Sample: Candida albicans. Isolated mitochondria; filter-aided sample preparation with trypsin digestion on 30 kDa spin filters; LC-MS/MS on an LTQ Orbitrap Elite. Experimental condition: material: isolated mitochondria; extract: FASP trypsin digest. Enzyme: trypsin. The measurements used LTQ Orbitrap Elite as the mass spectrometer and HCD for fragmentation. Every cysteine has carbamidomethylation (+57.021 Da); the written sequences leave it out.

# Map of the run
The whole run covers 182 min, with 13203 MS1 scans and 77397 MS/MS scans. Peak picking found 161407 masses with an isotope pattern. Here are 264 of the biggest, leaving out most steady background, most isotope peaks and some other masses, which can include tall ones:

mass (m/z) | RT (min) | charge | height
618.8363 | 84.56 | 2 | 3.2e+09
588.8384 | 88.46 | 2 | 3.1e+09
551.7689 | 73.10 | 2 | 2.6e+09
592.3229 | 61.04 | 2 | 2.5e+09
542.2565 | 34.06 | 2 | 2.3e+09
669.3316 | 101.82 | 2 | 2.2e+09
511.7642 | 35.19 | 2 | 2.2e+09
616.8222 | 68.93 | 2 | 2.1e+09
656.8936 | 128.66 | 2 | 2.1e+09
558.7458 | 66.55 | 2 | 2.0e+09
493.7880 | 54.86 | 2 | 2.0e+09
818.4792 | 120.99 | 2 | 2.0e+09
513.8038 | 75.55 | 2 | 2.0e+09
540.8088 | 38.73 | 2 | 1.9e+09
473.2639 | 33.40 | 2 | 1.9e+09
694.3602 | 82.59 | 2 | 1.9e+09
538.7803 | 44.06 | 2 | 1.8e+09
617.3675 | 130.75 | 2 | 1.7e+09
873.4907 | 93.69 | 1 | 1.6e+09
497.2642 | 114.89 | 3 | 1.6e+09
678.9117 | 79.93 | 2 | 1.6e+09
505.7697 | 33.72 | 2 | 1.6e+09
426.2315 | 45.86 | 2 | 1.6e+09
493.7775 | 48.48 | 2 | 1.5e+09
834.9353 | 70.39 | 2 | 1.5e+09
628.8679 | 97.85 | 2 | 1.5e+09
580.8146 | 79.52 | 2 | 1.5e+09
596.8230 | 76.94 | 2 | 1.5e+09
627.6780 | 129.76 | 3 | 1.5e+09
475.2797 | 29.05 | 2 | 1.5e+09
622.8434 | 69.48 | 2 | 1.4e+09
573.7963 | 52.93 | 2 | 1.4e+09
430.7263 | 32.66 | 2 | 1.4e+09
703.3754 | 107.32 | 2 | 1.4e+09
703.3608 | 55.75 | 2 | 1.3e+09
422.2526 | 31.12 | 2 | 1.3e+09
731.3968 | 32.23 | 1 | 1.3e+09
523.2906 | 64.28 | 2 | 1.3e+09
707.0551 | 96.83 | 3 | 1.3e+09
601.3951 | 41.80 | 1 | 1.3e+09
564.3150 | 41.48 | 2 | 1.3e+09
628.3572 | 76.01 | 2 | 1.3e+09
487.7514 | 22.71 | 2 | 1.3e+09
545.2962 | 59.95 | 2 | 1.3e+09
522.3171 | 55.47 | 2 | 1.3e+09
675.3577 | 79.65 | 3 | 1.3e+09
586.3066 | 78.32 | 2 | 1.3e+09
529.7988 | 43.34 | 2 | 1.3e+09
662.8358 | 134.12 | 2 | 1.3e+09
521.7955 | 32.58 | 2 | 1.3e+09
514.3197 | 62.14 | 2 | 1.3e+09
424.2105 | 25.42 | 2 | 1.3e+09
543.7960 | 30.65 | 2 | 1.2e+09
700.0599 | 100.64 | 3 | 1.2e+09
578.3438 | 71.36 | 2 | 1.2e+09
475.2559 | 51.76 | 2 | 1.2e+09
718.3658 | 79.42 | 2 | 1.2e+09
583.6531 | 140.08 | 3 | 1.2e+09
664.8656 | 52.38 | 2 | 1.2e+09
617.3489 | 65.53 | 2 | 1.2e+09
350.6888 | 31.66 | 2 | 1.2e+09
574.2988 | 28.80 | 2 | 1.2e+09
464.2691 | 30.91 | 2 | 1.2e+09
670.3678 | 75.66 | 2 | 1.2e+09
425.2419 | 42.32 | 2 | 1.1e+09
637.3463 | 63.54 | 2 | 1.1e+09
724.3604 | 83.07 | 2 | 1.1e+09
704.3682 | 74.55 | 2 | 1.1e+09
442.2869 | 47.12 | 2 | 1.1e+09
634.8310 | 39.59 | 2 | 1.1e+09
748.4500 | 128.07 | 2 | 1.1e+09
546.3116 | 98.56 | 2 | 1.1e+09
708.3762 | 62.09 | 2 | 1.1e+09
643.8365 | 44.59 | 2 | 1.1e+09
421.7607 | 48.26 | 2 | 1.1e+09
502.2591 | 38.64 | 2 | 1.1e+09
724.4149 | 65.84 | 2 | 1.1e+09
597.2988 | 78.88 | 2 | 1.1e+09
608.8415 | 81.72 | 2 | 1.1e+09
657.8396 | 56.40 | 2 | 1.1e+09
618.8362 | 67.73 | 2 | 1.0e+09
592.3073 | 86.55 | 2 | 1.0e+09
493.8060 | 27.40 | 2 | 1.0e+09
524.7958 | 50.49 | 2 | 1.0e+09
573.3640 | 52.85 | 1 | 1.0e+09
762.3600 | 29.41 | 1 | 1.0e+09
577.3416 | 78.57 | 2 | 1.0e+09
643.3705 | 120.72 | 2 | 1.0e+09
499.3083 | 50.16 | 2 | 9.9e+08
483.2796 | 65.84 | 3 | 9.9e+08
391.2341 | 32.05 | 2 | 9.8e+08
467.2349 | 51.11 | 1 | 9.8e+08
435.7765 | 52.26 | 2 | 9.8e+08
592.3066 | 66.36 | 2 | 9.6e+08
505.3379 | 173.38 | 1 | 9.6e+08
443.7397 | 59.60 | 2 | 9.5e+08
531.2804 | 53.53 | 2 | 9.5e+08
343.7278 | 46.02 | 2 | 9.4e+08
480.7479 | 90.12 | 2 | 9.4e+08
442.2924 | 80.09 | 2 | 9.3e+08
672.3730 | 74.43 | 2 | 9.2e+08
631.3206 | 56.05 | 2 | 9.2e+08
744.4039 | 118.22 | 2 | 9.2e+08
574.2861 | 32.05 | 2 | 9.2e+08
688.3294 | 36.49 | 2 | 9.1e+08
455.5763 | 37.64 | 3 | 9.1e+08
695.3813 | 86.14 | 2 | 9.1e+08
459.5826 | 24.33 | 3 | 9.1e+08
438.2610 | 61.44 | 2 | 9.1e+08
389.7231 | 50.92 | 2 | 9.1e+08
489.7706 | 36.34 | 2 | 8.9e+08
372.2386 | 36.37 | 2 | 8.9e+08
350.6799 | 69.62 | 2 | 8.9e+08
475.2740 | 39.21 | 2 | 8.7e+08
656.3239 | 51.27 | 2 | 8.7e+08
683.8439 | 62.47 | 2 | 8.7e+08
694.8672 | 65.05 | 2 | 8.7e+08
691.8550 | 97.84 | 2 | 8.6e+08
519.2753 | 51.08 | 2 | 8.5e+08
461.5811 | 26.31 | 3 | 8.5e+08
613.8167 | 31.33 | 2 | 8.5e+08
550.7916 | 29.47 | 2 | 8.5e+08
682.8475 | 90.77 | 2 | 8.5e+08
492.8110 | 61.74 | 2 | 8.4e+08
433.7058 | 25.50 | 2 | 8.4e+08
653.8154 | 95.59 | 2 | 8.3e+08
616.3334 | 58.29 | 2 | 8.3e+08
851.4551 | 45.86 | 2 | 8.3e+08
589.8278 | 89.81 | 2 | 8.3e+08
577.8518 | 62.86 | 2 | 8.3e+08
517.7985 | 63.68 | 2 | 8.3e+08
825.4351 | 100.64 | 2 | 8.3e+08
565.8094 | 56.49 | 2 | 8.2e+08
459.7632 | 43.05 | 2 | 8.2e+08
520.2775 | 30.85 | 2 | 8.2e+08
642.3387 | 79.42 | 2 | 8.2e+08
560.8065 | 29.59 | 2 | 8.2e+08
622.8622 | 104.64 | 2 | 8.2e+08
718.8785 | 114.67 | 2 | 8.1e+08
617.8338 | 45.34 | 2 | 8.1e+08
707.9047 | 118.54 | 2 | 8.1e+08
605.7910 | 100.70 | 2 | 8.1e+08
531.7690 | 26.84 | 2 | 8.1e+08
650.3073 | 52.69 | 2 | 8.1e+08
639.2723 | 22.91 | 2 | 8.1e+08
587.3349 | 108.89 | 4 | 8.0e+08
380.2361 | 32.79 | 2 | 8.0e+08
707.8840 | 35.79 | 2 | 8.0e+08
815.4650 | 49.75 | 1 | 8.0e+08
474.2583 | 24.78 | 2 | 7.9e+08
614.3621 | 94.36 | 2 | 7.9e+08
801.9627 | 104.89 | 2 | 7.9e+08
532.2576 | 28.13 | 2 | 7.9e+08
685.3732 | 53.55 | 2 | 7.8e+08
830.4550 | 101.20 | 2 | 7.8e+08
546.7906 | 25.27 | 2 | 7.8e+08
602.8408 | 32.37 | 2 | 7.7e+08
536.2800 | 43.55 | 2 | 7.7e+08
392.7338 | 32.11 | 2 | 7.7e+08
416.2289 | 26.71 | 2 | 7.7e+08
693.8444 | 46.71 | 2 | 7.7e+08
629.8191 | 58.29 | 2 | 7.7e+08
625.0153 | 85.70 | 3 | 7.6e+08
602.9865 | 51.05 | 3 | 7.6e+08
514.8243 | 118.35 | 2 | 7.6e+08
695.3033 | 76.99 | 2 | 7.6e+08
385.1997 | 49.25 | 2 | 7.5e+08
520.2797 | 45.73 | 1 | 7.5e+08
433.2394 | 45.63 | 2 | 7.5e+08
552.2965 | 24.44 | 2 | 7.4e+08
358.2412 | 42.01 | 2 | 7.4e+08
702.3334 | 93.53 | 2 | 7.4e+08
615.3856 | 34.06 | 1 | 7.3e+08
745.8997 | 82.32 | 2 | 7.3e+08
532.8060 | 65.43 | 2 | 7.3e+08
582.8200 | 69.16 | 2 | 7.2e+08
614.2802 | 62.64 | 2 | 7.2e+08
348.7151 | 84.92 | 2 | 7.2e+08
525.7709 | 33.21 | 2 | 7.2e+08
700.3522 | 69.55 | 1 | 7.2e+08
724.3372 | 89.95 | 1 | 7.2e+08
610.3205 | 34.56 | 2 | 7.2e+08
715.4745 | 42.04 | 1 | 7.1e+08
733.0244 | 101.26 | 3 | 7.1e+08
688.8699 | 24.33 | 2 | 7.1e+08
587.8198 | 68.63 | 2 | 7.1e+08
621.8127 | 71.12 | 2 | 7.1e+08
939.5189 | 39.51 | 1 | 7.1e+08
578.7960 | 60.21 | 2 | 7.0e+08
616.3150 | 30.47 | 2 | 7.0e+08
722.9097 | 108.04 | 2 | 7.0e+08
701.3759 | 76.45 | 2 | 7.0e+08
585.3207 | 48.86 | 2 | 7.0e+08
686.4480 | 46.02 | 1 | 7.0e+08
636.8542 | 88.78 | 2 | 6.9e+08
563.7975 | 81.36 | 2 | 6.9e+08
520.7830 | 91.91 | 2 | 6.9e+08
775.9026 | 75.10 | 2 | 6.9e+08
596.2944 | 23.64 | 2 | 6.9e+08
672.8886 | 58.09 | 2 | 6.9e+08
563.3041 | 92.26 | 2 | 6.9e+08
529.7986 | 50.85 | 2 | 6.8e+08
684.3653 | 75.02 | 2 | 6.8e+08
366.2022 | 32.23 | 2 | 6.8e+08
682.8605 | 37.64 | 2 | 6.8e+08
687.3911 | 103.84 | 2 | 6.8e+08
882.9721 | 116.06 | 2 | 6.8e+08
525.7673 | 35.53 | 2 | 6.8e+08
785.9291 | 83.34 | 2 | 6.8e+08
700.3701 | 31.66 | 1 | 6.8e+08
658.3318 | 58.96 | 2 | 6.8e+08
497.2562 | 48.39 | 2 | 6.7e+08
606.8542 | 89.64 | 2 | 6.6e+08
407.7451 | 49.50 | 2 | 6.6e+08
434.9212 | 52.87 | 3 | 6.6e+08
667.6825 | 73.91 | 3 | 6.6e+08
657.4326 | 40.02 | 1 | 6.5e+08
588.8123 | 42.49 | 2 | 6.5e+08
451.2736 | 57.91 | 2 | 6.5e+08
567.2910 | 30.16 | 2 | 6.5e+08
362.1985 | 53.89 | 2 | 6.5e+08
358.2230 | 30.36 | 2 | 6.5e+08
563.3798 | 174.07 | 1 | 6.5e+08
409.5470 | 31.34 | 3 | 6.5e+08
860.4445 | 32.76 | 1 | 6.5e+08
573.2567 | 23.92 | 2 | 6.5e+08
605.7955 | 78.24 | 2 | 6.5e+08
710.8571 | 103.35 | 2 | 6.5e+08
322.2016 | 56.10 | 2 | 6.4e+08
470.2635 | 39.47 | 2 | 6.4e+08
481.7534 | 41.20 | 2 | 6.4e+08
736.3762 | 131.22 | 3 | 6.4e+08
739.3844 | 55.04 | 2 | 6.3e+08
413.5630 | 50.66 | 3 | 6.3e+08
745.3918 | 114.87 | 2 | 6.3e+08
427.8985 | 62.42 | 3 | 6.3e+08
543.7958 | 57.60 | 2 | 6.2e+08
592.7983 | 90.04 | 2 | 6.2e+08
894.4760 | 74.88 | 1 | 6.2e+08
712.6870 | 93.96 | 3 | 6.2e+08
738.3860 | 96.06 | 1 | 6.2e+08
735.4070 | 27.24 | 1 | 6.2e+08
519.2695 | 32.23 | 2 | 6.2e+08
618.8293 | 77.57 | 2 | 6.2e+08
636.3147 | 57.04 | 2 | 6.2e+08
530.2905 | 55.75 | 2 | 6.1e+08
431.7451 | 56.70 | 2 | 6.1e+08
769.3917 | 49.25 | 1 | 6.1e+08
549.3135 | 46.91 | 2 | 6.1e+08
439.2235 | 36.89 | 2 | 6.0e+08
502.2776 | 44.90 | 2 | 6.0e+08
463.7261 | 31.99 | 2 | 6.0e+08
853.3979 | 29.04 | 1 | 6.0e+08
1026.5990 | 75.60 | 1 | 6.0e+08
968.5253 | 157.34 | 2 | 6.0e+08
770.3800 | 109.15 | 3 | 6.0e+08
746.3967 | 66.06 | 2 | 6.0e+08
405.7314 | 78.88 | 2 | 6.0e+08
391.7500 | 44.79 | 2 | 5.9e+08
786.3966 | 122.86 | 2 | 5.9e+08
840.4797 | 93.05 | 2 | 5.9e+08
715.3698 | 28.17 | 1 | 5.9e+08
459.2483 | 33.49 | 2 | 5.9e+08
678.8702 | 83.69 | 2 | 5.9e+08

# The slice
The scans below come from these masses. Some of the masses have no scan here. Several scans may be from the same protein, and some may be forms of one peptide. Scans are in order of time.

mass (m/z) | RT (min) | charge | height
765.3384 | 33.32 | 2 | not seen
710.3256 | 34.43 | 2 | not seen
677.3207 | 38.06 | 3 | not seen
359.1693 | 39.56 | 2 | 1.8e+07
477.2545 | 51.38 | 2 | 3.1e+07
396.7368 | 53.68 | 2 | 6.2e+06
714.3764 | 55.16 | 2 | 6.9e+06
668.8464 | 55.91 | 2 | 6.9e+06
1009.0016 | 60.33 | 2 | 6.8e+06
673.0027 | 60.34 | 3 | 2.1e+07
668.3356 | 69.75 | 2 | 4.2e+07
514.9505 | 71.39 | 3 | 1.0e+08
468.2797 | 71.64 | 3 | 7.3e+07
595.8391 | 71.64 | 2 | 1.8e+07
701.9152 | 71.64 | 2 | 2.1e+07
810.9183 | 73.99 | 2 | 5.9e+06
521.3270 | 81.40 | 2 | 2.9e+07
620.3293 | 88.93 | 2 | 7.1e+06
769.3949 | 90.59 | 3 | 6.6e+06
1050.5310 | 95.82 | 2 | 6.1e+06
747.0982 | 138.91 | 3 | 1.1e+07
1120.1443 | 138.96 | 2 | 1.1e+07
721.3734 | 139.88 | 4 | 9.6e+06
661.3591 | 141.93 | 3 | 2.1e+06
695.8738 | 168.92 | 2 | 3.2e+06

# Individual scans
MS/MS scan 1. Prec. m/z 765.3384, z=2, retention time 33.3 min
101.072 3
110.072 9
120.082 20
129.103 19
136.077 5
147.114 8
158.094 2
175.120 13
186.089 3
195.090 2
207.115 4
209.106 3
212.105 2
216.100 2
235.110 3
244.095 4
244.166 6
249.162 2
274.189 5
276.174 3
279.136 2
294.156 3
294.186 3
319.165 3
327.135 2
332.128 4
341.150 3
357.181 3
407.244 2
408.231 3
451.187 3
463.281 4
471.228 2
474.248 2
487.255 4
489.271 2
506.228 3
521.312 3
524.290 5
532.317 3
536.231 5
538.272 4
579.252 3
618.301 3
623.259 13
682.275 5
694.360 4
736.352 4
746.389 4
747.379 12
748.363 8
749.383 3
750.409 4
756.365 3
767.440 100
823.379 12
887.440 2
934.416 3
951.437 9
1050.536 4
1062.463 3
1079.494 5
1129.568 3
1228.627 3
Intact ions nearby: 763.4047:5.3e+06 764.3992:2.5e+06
Sequence: FSDTQQSISSNCR
Probability correct: 99%
Interpreted peaks: 101.072: immonium Q, 120.082: immonium F, 158.094: y1-NH3, 175.120: y1, 207.115: a2, 235.110: b2, 332.128: b3-H2O, 451.187: b4, 536.231: y4, 579.252: b5, 623.259: y5, 736.352: y6, 823.379: y7, 934.416: y8-NH3, 951.437: y8, 1062.463: y9-NH3, 1079.494: y9

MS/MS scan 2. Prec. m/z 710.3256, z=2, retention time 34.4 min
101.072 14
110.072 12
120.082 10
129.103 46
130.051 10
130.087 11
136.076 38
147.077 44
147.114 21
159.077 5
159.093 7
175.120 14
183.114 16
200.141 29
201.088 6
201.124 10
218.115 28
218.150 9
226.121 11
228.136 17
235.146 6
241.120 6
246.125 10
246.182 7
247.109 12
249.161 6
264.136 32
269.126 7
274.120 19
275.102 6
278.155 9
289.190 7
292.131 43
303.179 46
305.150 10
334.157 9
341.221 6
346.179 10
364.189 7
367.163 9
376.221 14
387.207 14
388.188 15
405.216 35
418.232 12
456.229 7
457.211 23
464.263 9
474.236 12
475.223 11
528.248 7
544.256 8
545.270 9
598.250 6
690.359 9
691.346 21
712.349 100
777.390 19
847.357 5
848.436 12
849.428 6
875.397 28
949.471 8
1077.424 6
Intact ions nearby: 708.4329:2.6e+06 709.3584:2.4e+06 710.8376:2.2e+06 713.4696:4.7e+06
Sequence: KNWDPQQEDMK at M+1
Probability correct: 35%
Interpreted peaks: 101.072: immonium Q, 129.103: y1-H2O, 130.087: y1-NH3, 147.114: y1, 159.093: immonium W, 226.121: b2-NH3, 278.155: y2, 544.256: b4, 875.397: y7

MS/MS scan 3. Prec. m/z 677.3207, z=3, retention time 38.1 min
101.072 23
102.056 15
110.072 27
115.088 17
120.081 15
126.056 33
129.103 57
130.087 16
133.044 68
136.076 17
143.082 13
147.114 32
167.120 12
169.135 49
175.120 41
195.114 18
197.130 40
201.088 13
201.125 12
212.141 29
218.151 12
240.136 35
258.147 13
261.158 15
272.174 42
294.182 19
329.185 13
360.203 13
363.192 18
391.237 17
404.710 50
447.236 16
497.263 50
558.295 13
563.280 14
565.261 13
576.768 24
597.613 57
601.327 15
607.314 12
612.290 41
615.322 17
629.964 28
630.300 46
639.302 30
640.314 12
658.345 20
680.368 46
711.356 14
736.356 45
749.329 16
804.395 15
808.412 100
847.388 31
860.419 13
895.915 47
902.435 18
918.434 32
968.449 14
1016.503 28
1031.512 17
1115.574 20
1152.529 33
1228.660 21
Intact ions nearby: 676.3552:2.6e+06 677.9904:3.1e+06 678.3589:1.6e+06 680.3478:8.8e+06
Sequence: AAPPPVSEEPSCPVDHNAR
Probability correct: 99%
Interpreted peaks: 102.056: immonium E, 110.072: immonium H, 115.088: a2, 133.044: immonium C(cam), 143.082: b2, 175.120: y1, 212.141: a3, 240.136: b3, 294.182: int PPV, 360.203: y3, 391.237: int PPPV, 404.710: y7++, 497.263: y4, 576.768: y10++, 597.613: y16+++, 607.314: int PPPVSE, 612.290: y5, 629.964: y17+++, 630.300: y17+++ isotope, 639.302: int PPVSEE, 711.356: y6, 749.329: y13++, 808.412: y7, 847.388: y15++, 860.419: b9-H2O, 895.915: y16++, 968.449: y8, 1152.529: y10

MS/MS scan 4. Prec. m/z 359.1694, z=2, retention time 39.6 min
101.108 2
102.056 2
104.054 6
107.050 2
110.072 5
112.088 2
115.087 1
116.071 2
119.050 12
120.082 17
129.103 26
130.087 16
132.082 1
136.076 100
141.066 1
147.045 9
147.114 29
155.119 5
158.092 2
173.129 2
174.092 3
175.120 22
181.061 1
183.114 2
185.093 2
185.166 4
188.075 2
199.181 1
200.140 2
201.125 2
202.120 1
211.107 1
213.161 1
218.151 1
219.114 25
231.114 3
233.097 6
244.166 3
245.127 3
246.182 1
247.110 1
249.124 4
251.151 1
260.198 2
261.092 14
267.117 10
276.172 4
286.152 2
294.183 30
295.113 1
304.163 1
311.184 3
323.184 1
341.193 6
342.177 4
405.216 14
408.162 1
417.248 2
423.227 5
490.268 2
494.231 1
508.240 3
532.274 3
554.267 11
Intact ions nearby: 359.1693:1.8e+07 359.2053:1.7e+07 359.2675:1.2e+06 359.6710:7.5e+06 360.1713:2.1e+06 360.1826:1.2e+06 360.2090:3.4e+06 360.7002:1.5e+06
Sequence: none found

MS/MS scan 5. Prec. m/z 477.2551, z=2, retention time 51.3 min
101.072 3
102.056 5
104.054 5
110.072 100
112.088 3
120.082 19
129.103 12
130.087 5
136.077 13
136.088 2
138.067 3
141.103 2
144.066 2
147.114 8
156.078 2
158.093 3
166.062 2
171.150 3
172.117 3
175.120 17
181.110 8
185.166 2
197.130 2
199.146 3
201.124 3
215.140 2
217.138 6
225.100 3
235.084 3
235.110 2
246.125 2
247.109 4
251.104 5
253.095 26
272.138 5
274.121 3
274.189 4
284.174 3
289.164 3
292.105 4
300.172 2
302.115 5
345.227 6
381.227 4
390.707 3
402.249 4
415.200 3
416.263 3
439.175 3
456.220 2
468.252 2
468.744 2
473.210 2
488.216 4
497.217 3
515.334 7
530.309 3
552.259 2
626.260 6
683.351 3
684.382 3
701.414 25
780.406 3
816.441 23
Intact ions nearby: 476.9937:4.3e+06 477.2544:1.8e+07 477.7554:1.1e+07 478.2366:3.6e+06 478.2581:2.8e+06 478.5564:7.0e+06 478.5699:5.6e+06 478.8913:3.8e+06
Sequence: HDWLINR
Probability correct: 99%
Interpreted peaks: 110.072: immonium H, 112.088: immonium R-NH3, 158.093: y1-NH3, 175.120: y1, 225.100: a2, 235.084: b2-H2O, 253.095: b2, 272.138: y2-NH3, 274.121: int DW-CO, 289.164: y2, 300.172: int WL, 302.115: int DW, 402.249: y3, 415.200: int DWL, 439.175: b3, 468.252: precursor-H2O++, 468.744: precursor-NH3++, 515.334: y4, 552.259: b4, 684.382: y5-NH3, 701.414: y5, 816.441: y6

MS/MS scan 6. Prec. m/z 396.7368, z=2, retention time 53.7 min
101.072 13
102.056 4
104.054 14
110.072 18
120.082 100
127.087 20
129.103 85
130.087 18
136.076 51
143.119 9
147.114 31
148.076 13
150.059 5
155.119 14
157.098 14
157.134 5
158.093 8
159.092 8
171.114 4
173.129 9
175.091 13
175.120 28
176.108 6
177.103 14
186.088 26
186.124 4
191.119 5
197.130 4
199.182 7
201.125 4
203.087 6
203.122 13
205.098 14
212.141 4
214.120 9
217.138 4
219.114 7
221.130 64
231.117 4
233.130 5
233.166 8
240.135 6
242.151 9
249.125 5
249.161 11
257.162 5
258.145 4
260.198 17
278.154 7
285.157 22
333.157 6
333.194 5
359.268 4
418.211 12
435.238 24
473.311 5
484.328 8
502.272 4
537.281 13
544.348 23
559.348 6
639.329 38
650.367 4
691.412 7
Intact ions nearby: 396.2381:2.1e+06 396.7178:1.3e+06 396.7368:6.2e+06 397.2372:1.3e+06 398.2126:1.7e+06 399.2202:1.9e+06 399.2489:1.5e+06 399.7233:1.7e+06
Sequence: TFANVLK
Probability correct: 99%
Interpreted peaks: 120.082: immonium F, 129.103: y1-H2O, 130.087: y1-NH3, 147.114: y1, 221.130: a2, 231.117: b2-H2O, 249.125: b2, 260.198: y2, 285.157: int ANV, 333.157: int FAN, 359.268: y3, 473.311: y4, 544.348: y5, 691.412: y6

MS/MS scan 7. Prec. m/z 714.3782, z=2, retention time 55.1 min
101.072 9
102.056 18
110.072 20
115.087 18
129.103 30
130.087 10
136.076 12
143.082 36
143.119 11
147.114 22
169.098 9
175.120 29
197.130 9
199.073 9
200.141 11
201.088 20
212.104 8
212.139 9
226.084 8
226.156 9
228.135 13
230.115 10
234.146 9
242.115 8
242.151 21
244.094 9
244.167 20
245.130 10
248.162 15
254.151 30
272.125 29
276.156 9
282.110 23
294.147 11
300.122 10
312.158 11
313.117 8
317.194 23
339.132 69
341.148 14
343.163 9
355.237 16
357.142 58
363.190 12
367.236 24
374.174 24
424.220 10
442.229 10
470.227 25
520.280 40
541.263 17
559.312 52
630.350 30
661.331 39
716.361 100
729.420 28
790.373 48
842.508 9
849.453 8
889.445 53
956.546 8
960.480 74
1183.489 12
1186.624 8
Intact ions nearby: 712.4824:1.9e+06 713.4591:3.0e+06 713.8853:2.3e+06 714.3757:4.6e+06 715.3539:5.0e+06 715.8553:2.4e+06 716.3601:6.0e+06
Sequence: AAEAENIVAPVDTK
Probability correct: 99%
Interpreted peaks: 102.056: immonium E, 115.087: a2, 129.103: y1-H2O, 130.087: y1-NH3, 143.082: b2, 147.114: y1, 248.162: y2, 272.125: b3, 312.158: int PVD, 343.163: b4, 363.190: y3, 367.236: int VAPV, 559.312: y5, 630.350: y6, 729.420: y7, 842.508: y8, 956.546: y9

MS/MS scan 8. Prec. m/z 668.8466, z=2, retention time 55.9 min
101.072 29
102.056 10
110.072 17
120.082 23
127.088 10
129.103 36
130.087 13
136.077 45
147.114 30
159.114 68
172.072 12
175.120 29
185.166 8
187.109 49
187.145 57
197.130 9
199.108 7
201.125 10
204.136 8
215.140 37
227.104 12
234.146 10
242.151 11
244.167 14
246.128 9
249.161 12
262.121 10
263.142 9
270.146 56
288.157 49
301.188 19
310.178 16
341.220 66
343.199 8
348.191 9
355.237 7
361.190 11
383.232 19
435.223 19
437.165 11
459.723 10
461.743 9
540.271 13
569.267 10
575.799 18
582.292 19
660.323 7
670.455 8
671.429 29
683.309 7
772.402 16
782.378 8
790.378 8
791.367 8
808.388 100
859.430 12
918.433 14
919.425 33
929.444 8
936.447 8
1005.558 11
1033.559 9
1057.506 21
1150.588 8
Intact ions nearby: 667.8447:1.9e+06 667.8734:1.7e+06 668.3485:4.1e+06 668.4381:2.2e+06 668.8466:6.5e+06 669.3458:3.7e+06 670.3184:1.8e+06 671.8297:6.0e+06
Sequence: SVTIQPEFSNSK
Probability correct: 99%
Interpreted peaks: 101.072: immonium Q, 102.056: immonium E, 120.082: immonium F, 129.103: y1-H2O, 130.087: y1-NH3, 147.114: y1, 159.114: a2, 187.109: b2, 187.145: int TI-CO, 197.130: int TI-H2O, 199.108: int PE-CO, 201.125: int VT, 215.140: int TI, 227.104: int PE, 234.146: y2, 242.151: int IQ, 270.146: b3-H2O, 288.157: b3, 343.199: int TIQ, 348.191: y3, 383.232: b4-H2O, 435.223: y4, 459.723: y8-H2O++, 575.799: y10++, 582.292: y5, 790.378: y7-H2O, 791.367: y7-NH3, 808.388: y7, 918.433: y8-H2O, 919.425: y8-NH3, 936.447: y8, 1150.588: y10

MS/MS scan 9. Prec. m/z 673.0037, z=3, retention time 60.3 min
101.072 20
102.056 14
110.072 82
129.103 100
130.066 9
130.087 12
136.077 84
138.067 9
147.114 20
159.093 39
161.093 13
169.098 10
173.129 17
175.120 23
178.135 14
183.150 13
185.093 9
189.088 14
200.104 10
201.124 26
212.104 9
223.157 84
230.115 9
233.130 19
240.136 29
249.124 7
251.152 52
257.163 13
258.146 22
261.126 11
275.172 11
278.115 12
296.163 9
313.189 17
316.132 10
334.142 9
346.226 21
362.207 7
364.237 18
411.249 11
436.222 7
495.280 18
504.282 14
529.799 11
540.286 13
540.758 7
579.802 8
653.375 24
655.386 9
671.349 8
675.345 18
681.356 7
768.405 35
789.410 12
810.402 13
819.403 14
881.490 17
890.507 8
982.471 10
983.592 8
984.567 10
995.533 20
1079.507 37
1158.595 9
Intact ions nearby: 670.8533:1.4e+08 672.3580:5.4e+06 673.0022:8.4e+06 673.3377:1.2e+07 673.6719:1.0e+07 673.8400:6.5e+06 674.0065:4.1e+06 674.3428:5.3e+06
Sequence: HILMWEKPYAEDTQQK
Probability correct: 99%
Interpreted peaks: 101.072: immonium Q, 102.056: immonium E, 110.072: immonium H, 129.103: y1-H2O, 130.087: y1-NH3, 136.077: immonium Y, 147.114: y1, 159.093: immonium W, 212.104: int TQ-H2O, 223.157: a2, 230.115: int TQ, 233.130: int PY-CO, 251.152: b2, 257.163: y2-H2O, 258.146: y2-NH3, 261.126: int PY, 275.172: y2, 316.132: int WE, 346.226: b3-H2O, 364.237: b3, 495.280: b4, 504.282: y4, 681.356: b5, 810.402: b6, 1079.507: y9

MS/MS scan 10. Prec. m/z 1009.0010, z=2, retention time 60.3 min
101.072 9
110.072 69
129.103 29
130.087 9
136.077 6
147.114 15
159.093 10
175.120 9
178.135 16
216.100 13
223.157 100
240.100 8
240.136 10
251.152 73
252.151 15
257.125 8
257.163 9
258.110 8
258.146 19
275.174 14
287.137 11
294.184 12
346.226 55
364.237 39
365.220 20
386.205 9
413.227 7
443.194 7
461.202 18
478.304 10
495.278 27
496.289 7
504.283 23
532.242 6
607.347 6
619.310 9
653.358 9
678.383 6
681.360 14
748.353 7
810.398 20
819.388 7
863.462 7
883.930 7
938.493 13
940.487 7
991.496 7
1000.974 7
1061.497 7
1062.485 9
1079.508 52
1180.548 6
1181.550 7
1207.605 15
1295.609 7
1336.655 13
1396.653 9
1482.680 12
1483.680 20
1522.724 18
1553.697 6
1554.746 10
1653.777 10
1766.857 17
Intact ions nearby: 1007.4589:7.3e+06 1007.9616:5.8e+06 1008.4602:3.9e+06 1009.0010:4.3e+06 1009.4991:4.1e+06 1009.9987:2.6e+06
Same neutral mass as scan 9, in a different charge state and at about the same time. Shared peaks include scan 9's b3, b4, b5, b6, y1, y2, y4 and y9.
Sequence: HILMWEKPYAEDTQQK
Probability correct: 99%
Interpreted peaks: 101.072: immonium Q, 110.072: immonium H, 129.103: y1-H2O, 130.087: y1-NH3, 136.077: immonium Y, 147.114: y1, 159.093: immonium W, 223.157: a2, 251.152: b2, 257.125: int QQ, 257.163: y2-H2O, 258.146: y2-NH3, 275.174: y2, 346.226: b3-H2O, 364.237: b3, 386.205: y3-NH3, 495.278: b4, 504.283: y4, 619.310: y5, 681.360: b5, 748.353: y6, 810.398: b6, 819.388: y7, 883.930: y14++, 938.493: b7, 1061.497: y9-H2O, 1062.485: y9-NH3, 1079.508: y9, 1207.605: y10, 1336.655: y11, 1522.724: y12, 1653.777: y13, 1766.857: y14
Probable second peptide in the scan: SSTNAASTNSDDNAAEIAFK (2+), giving 294.184: y2, 365.220: y3, 461.202: b5, 478.304: y4, 532.242: b6, 607.347: y5, 678.383: y6, 1482.680: y14

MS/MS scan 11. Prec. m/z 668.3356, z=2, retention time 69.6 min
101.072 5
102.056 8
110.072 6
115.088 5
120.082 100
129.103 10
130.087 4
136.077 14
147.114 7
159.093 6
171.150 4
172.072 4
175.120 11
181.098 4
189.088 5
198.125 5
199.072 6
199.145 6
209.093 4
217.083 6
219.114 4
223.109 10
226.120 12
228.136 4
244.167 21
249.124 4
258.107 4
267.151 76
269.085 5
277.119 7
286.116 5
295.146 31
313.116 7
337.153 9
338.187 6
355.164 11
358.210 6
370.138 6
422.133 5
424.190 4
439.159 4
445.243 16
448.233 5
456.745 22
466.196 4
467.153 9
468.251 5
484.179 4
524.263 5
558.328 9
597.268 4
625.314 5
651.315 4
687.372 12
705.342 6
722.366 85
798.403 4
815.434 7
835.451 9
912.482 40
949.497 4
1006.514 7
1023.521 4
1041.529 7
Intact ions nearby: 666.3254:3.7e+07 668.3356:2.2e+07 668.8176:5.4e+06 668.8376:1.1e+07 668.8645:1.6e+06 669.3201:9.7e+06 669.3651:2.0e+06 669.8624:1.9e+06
Sequence: FFEPQEISNPK
Probability correct: 99%
Interpreted peaks: 101.072: immonium Q, 102.056: immonium E, 120.082: immonium F, 129.103: y1-H2O, 130.087: y1-NH3, 147.114: y1, 198.125: int PQ-CO, 226.120: int PQ, 244.167: y2, 249.124: int FE-CO, 267.151: a2, 277.119: int FE, 295.146: b2, 337.153: int EPQ-H2O, 355.164: int EPQ, 358.210: y3, 424.190: b3, 445.243: y4, 448.233: y8-NH3++, 456.745: y8++, 468.251: int PQEI, 558.328: y5, 687.372: y6, 798.403: y7-NH3, 815.434: y7, 912.482: y8, 1023.521: y9-H2O, 1041.529: y9
Probable second peptide in the scan: ESNGNIPTWYR (2+), giving 175.120: y1, 217.083: b2, 338.187: y2, 524.263: y3, 625.314: y4, 722.366: y5, 835.451: y6, 949.497: y7, 1006.514: y8

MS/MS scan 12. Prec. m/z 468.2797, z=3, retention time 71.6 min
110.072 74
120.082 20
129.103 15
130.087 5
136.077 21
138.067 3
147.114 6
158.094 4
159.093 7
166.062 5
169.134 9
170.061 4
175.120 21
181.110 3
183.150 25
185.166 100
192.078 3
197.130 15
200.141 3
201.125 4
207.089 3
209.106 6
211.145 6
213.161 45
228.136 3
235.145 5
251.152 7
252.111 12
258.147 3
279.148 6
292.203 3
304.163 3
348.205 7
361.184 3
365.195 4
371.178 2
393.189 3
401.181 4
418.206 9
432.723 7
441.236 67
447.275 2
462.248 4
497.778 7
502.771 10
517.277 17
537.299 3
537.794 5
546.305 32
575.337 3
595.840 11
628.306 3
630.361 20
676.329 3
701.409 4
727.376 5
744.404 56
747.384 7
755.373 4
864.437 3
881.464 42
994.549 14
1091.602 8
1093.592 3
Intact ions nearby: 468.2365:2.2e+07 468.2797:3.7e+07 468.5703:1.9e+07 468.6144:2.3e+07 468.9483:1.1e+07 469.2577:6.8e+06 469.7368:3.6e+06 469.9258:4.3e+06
Sequence: VIVPIHNLVNER
Probability correct: 99%
Interpreted peaks: 110.072: immonium H, 158.094: y1-NH3, 169.134: int VP-CO, 175.120: y1, 183.150: int PI-CO, 185.166: a2, 197.130: int VP, 200.141: int NL-CO, 211.145: int PI, 213.161: b2, 228.136: int NL, 251.152: int IH, 252.111: int HN, 304.163: y2, 348.205: int PIH, 365.195: int IHN, 401.181: y3-NH3, 418.206: y3, 432.723: y7-NH3++, 441.236: y7++, 447.275: int VPIH, 462.248: int PIHN, 497.778: y8++, 517.277: y4, 537.299: y9-H2O++, 537.794: y9-NH3++, 546.305: y9++, 575.337: int PIHNL, 595.840: y10++, 630.361: y5, 727.376: y6-NH3, 744.404: y6, 864.437: y7-NH3, 881.464: y7, 994.549: y8, 1091.602: y9

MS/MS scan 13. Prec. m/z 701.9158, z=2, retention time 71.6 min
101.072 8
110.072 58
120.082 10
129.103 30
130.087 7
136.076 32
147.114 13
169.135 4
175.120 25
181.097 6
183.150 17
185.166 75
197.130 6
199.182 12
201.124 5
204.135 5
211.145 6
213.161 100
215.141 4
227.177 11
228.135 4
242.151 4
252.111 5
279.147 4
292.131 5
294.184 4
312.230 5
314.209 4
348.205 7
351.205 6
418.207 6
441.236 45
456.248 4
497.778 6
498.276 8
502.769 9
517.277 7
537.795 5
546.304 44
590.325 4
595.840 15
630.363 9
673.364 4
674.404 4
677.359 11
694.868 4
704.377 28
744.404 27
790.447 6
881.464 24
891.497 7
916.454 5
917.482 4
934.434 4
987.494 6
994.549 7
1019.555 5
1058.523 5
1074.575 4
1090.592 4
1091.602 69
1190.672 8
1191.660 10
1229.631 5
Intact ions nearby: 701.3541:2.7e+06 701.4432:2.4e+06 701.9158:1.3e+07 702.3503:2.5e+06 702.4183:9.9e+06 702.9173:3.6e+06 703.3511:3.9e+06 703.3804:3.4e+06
The same neutral mass as scan 12, in a different charge state and at about the same time. Recurring here: that scan's y6, y7, y7++, y8, y8++, y9, y9++ and y10++.
Sequence: VIVPIHNLVNER
Probability correct: 99%
Interpreted peaks: 110.072: immonium H, 169.135: int VP-CO, 175.120: y1, 183.150: int PI-CO, 185.166: a2, 197.130: int VP, 211.145: int PI, 213.161: b2, 228.135: int NL, 252.111: int HN, 312.230: b3, 348.205: int PIH, 418.207: y3, 441.236: y7++, 456.248: int LVNE, 497.778: y8++, 517.277: y4, 537.795: y9-NH3++, 546.304: y9++, 595.840: y10++, 630.363: y5, 674.404: int PIHNLV, 744.404: y6, 881.464: y7, 994.549: y8, 1074.575: y9-NH3, 1091.602: y9, 1190.672: y10

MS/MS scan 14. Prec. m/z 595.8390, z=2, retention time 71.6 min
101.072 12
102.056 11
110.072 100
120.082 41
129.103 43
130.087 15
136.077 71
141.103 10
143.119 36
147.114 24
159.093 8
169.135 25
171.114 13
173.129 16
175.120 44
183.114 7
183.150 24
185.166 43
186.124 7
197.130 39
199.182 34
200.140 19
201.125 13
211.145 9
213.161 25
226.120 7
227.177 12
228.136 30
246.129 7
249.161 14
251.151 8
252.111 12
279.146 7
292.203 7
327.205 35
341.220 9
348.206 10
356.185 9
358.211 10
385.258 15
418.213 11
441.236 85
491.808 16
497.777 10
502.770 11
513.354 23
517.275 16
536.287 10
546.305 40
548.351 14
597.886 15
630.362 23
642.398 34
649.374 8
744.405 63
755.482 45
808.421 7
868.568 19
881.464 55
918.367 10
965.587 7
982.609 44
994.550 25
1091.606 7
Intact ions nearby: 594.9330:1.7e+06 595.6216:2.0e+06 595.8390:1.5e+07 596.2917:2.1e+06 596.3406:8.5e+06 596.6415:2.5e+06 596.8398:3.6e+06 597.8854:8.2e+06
Relative to scan 13, this peptide measures about 212.15 Da lighter. The two peak together, so the shorter may have broken off the longer in the ion source. Recurring here: that scan's y5, y6, y7, y7++, y8, y8++, y9 and y9++.
Sequence: VPIHNLVNER
Probability correct: 99%
Interpreted peaks: 102.056: immonium E, 110.072: immonium H, 169.135: a2, 175.120: y1, 197.130: b2, 292.203: b3-H2O, 327.205: int NLV, 348.206: int PIH, 441.236: y7++, 497.777: y8++, 517.275: y4, 546.305: y9++, 630.362: y5, 744.405: y6, 881.464: y7, 994.550: y8, 1091.606: y9

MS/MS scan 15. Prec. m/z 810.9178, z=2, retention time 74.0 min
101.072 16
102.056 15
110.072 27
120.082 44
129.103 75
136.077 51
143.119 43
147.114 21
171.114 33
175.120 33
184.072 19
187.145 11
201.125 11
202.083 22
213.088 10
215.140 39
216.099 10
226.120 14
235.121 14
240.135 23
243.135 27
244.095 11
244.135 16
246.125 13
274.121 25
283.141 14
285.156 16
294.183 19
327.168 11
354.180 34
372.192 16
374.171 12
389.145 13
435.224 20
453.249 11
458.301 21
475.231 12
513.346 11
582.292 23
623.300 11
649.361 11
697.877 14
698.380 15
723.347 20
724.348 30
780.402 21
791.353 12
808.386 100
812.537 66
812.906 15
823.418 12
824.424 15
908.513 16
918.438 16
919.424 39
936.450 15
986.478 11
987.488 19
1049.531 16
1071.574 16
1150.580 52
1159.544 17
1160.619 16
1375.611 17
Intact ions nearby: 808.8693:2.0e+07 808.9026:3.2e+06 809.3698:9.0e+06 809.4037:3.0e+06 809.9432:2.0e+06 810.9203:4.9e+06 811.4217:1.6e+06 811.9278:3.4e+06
Against scan 8, this peptide measures about 284.14 Da heavier. Shared peaks include scan 8's y1, y4, y5, y7, y8 and y10.
Sequence: GINSVTIQPEFSNSK
Probability correct: 99%
Interpreted peaks: 101.072: immonium Q, 102.056: immonium E, 120.082: immonium F, 129.103: y1-H2O, 143.119: a2, 147.114: y1, 171.114: b2, 285.156: b3, 354.180: b4-H2O, 372.192: b4, 374.171: int PEF, 435.224: y4, 453.249: b5-H2O, 582.292: y5, 791.353: y7-NH3, 808.386: y7, 918.438: y8-H2O, 919.424: y8-NH3, 936.450: y8, 1049.531: y9, 1150.580: y10

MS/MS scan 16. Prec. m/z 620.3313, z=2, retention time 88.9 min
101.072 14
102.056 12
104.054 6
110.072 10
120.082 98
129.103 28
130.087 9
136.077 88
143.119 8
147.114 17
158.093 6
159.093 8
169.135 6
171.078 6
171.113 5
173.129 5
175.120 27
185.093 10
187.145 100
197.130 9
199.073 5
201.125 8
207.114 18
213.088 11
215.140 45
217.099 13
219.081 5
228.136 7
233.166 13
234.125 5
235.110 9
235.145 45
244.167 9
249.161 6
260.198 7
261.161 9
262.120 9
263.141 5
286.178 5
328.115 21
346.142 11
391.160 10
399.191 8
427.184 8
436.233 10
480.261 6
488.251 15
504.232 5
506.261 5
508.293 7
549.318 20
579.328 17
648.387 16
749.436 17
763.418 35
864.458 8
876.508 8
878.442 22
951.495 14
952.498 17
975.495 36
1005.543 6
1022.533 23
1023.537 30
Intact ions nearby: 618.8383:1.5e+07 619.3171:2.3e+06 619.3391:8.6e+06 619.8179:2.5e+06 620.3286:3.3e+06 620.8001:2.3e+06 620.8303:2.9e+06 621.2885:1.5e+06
Sequence: FSELSTSDILK
Probability correct: 99%
Interpreted peaks: 102.056: immonium E, 120.082: immonium F, 129.103: y1-H2O, 130.087: y1-NH3, 147.114: y1, 207.114: a2, 217.099: b2-H2O, 235.110: b2, 260.198: y2, 346.142: b3-H2O, 763.418: y7, 876.508: y8, 1005.543: y9
Probable second peptide in the scan: TLASDGIAGLYR (2+), giving 175.120: y1, 215.140: b2, 286.178: b3, 508.293: y4, 579.328: y5, 749.436: y7, 864.458: y8, 951.495: y9, 1022.533: y10

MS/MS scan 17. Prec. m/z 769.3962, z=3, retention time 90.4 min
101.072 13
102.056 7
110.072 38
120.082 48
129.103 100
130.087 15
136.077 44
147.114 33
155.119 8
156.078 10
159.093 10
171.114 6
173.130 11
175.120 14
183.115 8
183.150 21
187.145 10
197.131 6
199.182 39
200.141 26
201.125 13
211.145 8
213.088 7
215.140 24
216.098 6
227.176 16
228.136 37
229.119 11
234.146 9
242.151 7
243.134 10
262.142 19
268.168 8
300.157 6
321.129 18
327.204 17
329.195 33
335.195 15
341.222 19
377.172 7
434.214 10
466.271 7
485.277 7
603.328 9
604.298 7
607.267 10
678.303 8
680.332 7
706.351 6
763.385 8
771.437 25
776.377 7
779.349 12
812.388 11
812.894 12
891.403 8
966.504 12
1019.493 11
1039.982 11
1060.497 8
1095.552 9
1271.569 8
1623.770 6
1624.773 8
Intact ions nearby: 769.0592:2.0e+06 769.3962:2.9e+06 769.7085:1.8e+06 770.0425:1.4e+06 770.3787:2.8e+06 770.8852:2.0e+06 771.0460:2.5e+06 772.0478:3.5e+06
Sequence: IININNPDSTQESYLHATFK at M+1
Probability correct: 90%
Interpreted peaks: 101.072: immonium Q, 102.056: immonium E, 110.072: immonium H, 120.082: immonium F, 129.103: y1-H2O, 130.087: y1-NH3, 136.077: immonium Y, 147.114: y1, 199.182: a2, 227.176: b2, 341.222: b3, 466.271: y4, 603.328: y5, 706.351: y12++, 763.385: precursor-NH3+++, 812.388: y14++, 812.894: y14++ isotope, 966.504: y8, 1095.552: y9, 1623.770: y14, 1624.773: y14 isotope

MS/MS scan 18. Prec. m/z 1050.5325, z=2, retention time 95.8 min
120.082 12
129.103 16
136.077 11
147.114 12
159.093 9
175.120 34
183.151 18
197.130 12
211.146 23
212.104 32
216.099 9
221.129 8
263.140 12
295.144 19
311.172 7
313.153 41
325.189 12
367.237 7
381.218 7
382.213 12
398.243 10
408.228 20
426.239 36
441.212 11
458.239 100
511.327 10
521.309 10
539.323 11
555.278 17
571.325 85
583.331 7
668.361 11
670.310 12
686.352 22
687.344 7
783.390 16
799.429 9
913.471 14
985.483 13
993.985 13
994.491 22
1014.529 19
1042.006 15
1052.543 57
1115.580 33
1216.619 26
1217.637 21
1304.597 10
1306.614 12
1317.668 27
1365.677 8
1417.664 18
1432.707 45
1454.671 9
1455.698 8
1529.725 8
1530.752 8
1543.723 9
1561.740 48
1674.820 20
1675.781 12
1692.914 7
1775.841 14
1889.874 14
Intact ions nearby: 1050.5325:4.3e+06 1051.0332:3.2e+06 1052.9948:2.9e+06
Sequence: IPNTLEDTTTTNIDLPGER
Probability correct: 99%
Interpreted peaks: 175.120: y1, 183.151: a2, 211.146: b2, 212.104: int PN, 216.099: int NT, 313.153: int PNT, 325.189: b3, 398.243: a4, 408.228: b4-H2O, 426.239: b4, 441.212: y4-NH3, 458.239: y4, 511.327: a5, 521.309: b5-H2O, 539.323: b5, 555.278: int PNTLE, 571.325: y5, 668.361: b6, 670.310: int PNTLED, 686.352: y6, 783.390: b7, 799.429: y7, 913.471: y8, 985.483: b9, 993.985: y18++, 994.491: y18++ isotope, 1014.529: y9, 1042.006: precursor-NH3++, 1115.580: y10, 1216.619: y11, 1317.668: y12, 1432.707: y13, 1529.725: b14, 1543.723: y14-H2O, 1561.740: y14, 1674.820: y15, 1775.841: y16, 1889.874: y17

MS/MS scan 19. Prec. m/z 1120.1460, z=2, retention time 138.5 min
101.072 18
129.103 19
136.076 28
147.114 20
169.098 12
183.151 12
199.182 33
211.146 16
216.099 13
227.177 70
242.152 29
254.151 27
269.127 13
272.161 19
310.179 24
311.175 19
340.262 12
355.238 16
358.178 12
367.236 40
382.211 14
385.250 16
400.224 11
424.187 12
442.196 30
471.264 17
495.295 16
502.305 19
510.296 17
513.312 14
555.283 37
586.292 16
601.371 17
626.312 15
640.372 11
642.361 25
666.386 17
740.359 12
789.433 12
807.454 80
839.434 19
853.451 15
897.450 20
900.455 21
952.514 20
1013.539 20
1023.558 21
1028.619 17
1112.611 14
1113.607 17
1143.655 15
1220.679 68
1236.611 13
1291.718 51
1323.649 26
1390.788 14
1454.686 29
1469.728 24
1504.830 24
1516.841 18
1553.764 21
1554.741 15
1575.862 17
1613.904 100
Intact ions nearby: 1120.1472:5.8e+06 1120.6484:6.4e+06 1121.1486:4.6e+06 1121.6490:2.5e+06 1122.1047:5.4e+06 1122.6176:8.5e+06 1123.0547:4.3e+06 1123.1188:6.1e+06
Sequence: ILLQSAPPYIDSNLIVNQIK
Probability correct: 90%
Interpreted peaks: 101.072: immonium Q, 129.103: y1-H2O, 136.076: immonium Y, 147.114: y1, 199.182: a2, 227.177: b2, 340.262: b3, 355.238: int LLQ, 358.178: int PPY, 400.224: int LQSA, 471.264: int PPYI, 502.305: y4, 586.292: int PPYID, 601.371: y5, 807.454: y14++, 1028.619: y9, 1143.655: y10, 1516.841: y13, 1613.904: y14

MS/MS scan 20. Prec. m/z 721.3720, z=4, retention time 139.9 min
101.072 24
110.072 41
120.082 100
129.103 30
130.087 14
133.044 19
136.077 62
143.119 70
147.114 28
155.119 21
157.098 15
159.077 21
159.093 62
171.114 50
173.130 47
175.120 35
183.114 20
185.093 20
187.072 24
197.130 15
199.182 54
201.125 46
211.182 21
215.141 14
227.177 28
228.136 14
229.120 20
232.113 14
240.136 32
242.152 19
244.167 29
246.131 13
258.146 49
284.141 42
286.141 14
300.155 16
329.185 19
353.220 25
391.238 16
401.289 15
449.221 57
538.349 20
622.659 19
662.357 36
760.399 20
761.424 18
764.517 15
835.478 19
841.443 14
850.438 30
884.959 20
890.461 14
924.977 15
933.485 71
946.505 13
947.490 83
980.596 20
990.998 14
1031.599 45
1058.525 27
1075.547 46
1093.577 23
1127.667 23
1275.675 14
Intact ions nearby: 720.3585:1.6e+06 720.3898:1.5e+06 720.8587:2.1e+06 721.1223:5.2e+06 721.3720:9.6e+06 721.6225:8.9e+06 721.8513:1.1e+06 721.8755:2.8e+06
Sequence: ILTGSCVGLDPSTDNSHFTDLLHLIR at M+1
Probability correct: 90%
Interpreted peaks: 110.072: immonium H, 120.082: immonium F, 133.044: immonium C(cam), 175.120: y1, 199.182: a2, 227.177: b2, 286.141: int GLD, 401.289: y3, 538.349: y4, 622.659: y16+++, 764.517: y6, 841.443: y14++, 884.959: y15++, 924.977: y16-NH3++, 933.485: y16++, 980.596: y8, 990.998: y17++, 1127.667: y9

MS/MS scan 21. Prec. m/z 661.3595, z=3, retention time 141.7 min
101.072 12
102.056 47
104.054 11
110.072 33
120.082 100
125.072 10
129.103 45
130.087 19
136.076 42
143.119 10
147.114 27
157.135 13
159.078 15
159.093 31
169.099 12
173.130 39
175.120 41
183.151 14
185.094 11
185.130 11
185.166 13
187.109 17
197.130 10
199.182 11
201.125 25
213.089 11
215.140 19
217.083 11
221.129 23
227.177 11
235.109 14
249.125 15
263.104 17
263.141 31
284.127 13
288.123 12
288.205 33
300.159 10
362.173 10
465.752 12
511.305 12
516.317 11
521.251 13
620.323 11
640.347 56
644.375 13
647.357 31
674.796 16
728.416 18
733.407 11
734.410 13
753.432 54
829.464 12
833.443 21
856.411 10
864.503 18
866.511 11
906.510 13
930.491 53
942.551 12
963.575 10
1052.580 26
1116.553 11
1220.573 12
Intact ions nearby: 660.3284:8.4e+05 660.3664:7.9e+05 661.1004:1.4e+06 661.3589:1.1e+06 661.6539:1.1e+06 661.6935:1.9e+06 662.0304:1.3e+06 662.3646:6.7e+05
Sequence: RPSAVELLADPWMVEIR
Probability correct: 99%
Interpreted peaks: 102.056: immonium E, 104.054: immonium M, 159.093: immonium W, 175.120: y1, 284.127: int ADP, 288.205: y2, 300.159: int AVE, 465.752: y7++, 511.305: b5, 516.317: y4, 640.347: b6, 647.357: y5, 753.432: b7, 833.443: y6, 866.511: b8, 930.491: y7, 1052.580: b10, 1116.553: y9

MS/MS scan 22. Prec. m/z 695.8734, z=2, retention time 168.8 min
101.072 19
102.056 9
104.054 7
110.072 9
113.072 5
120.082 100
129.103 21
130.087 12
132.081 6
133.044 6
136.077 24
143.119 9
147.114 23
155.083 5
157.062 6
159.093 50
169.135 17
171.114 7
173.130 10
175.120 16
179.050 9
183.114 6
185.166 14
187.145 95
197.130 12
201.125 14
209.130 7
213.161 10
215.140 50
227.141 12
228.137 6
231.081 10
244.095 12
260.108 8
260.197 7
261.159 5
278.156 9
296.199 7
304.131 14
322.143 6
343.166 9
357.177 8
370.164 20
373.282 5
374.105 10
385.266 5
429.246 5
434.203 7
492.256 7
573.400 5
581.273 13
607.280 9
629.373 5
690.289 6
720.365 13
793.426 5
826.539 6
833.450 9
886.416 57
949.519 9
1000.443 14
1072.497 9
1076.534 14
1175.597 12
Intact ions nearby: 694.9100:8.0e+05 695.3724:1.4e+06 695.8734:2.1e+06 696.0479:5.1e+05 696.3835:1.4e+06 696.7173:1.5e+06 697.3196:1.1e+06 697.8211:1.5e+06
Sequence: TLVDQLIDDVMK at M+1
Probability correct: 99%
Interpreted peaks: 101.072: immonium Q, 104.054: immonium M, 129.103: y1-H2O, 130.087: y1-NH3, 147.114: y1, 187.145: a2, 197.130: b2-H2O, 215.140: b2, 278.156: y2, 296.199: b3-H2O, 343.166: int VDQ, 357.177: int DQL, 492.256: y4, 607.280: y5, 720.365: y6, 833.450: y7, 1076.534: y9, 1175.597: y10

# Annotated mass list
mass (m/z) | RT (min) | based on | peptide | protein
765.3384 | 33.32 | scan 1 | FSDTQQSISSNCR | FPK1
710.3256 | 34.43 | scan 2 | KNWDPQQEDMK at M+1 (only a guess) | CYT2, if the peptide is right
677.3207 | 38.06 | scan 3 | AAPPPVSEEPSCPVDHNAR | CYT2
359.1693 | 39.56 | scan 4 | unknown | -
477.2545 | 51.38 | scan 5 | HDWLINR | CYT2
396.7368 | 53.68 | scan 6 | TFANVLK | FPK1
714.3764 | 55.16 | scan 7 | AAEAENIVAPVDTK | Uncharacterized protein (A0A1D8PEK0)
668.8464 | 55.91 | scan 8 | SVTIQPEFSNSK | ZRC1
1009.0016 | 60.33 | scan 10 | HILMWEKPYAEDTQQK | CYT2
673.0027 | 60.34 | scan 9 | HILMWEKPYAEDTQQK | CYT2
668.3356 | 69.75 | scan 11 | FFEPQEISNPK | ZRC1
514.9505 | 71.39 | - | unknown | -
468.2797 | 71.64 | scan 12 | VIVPIHNLVNER | CYT2
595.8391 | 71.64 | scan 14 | VPIHNLVNER | CYT2
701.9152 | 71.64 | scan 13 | VIVPIHNLVNER | CYT2
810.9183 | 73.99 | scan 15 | GINSVTIQPEFSNSK | ZRC1
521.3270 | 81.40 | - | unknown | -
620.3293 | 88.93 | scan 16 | FSELSTSDILK | Uncharacterized protein (A0A1D8PEK0)
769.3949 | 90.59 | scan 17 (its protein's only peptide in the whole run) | IININNPDSTQESYLHATFK at M+1 | SSK2 (rests on one peptide)
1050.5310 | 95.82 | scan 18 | IPNTLEDTTTTNIDLPGER | CYT2
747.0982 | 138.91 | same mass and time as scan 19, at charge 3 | ILLQSAPPYIDSNLIVNQIK | ZRC1
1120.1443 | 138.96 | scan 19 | ILLQSAPPYIDSNLIVNQIK | ZRC1
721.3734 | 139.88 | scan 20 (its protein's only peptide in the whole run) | ILTGSCVGLDPSTDNSHFTDLLHLIR at M+1 | SSK2 (rests on one peptide)
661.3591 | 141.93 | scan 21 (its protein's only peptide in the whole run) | RPSAVELLADPWMVEIR | SSK2 (rests on one peptide)
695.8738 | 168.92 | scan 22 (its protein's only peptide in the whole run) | TLVDQLIDDVMK at M+1 | SSK2 (rests on one peptide)

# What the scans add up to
- Scans 1 and 6: 2 peptides of non-specific serine/threonine protein kinase (FPK1, A0A1D8PI94). These scans cover residues 628-634 and 639-651 of its 794 residues.
- Scans 3, 5, 9, 10, 12, 13, 14 and 18: 6 peptides of Holocytochrome c-type synthase (CYT2, Q5AMR8). These scans cover residues 33-51, 79-97, 137-148, 152-167 and 202-208 of its 251 residues. Scan 2 may belong here too.
- Scans 7 and 16: 2 peptides of Uncharacterized protein (CAALFM_C109340CA, A0A1D8PEK0). These scans cover residues 164-174 and 921-934 of its 1166 residues.
- Scans 8, 11, 15 and 19: 4 peptides of Zn(2+) transporter (ZRC1, A0A1D8PGL8). These scans cover residues 101-111, 336-355 and 457-471 of its 478 residues.
- Scans 17, 20, 21 and 22: 4 peptides of MAP kinase kinase kinase (SSK2, A0A1D8PM87). These scans cover residues 331-350, 378-389, 816-841 and 1444-1460 of its 1483 residues.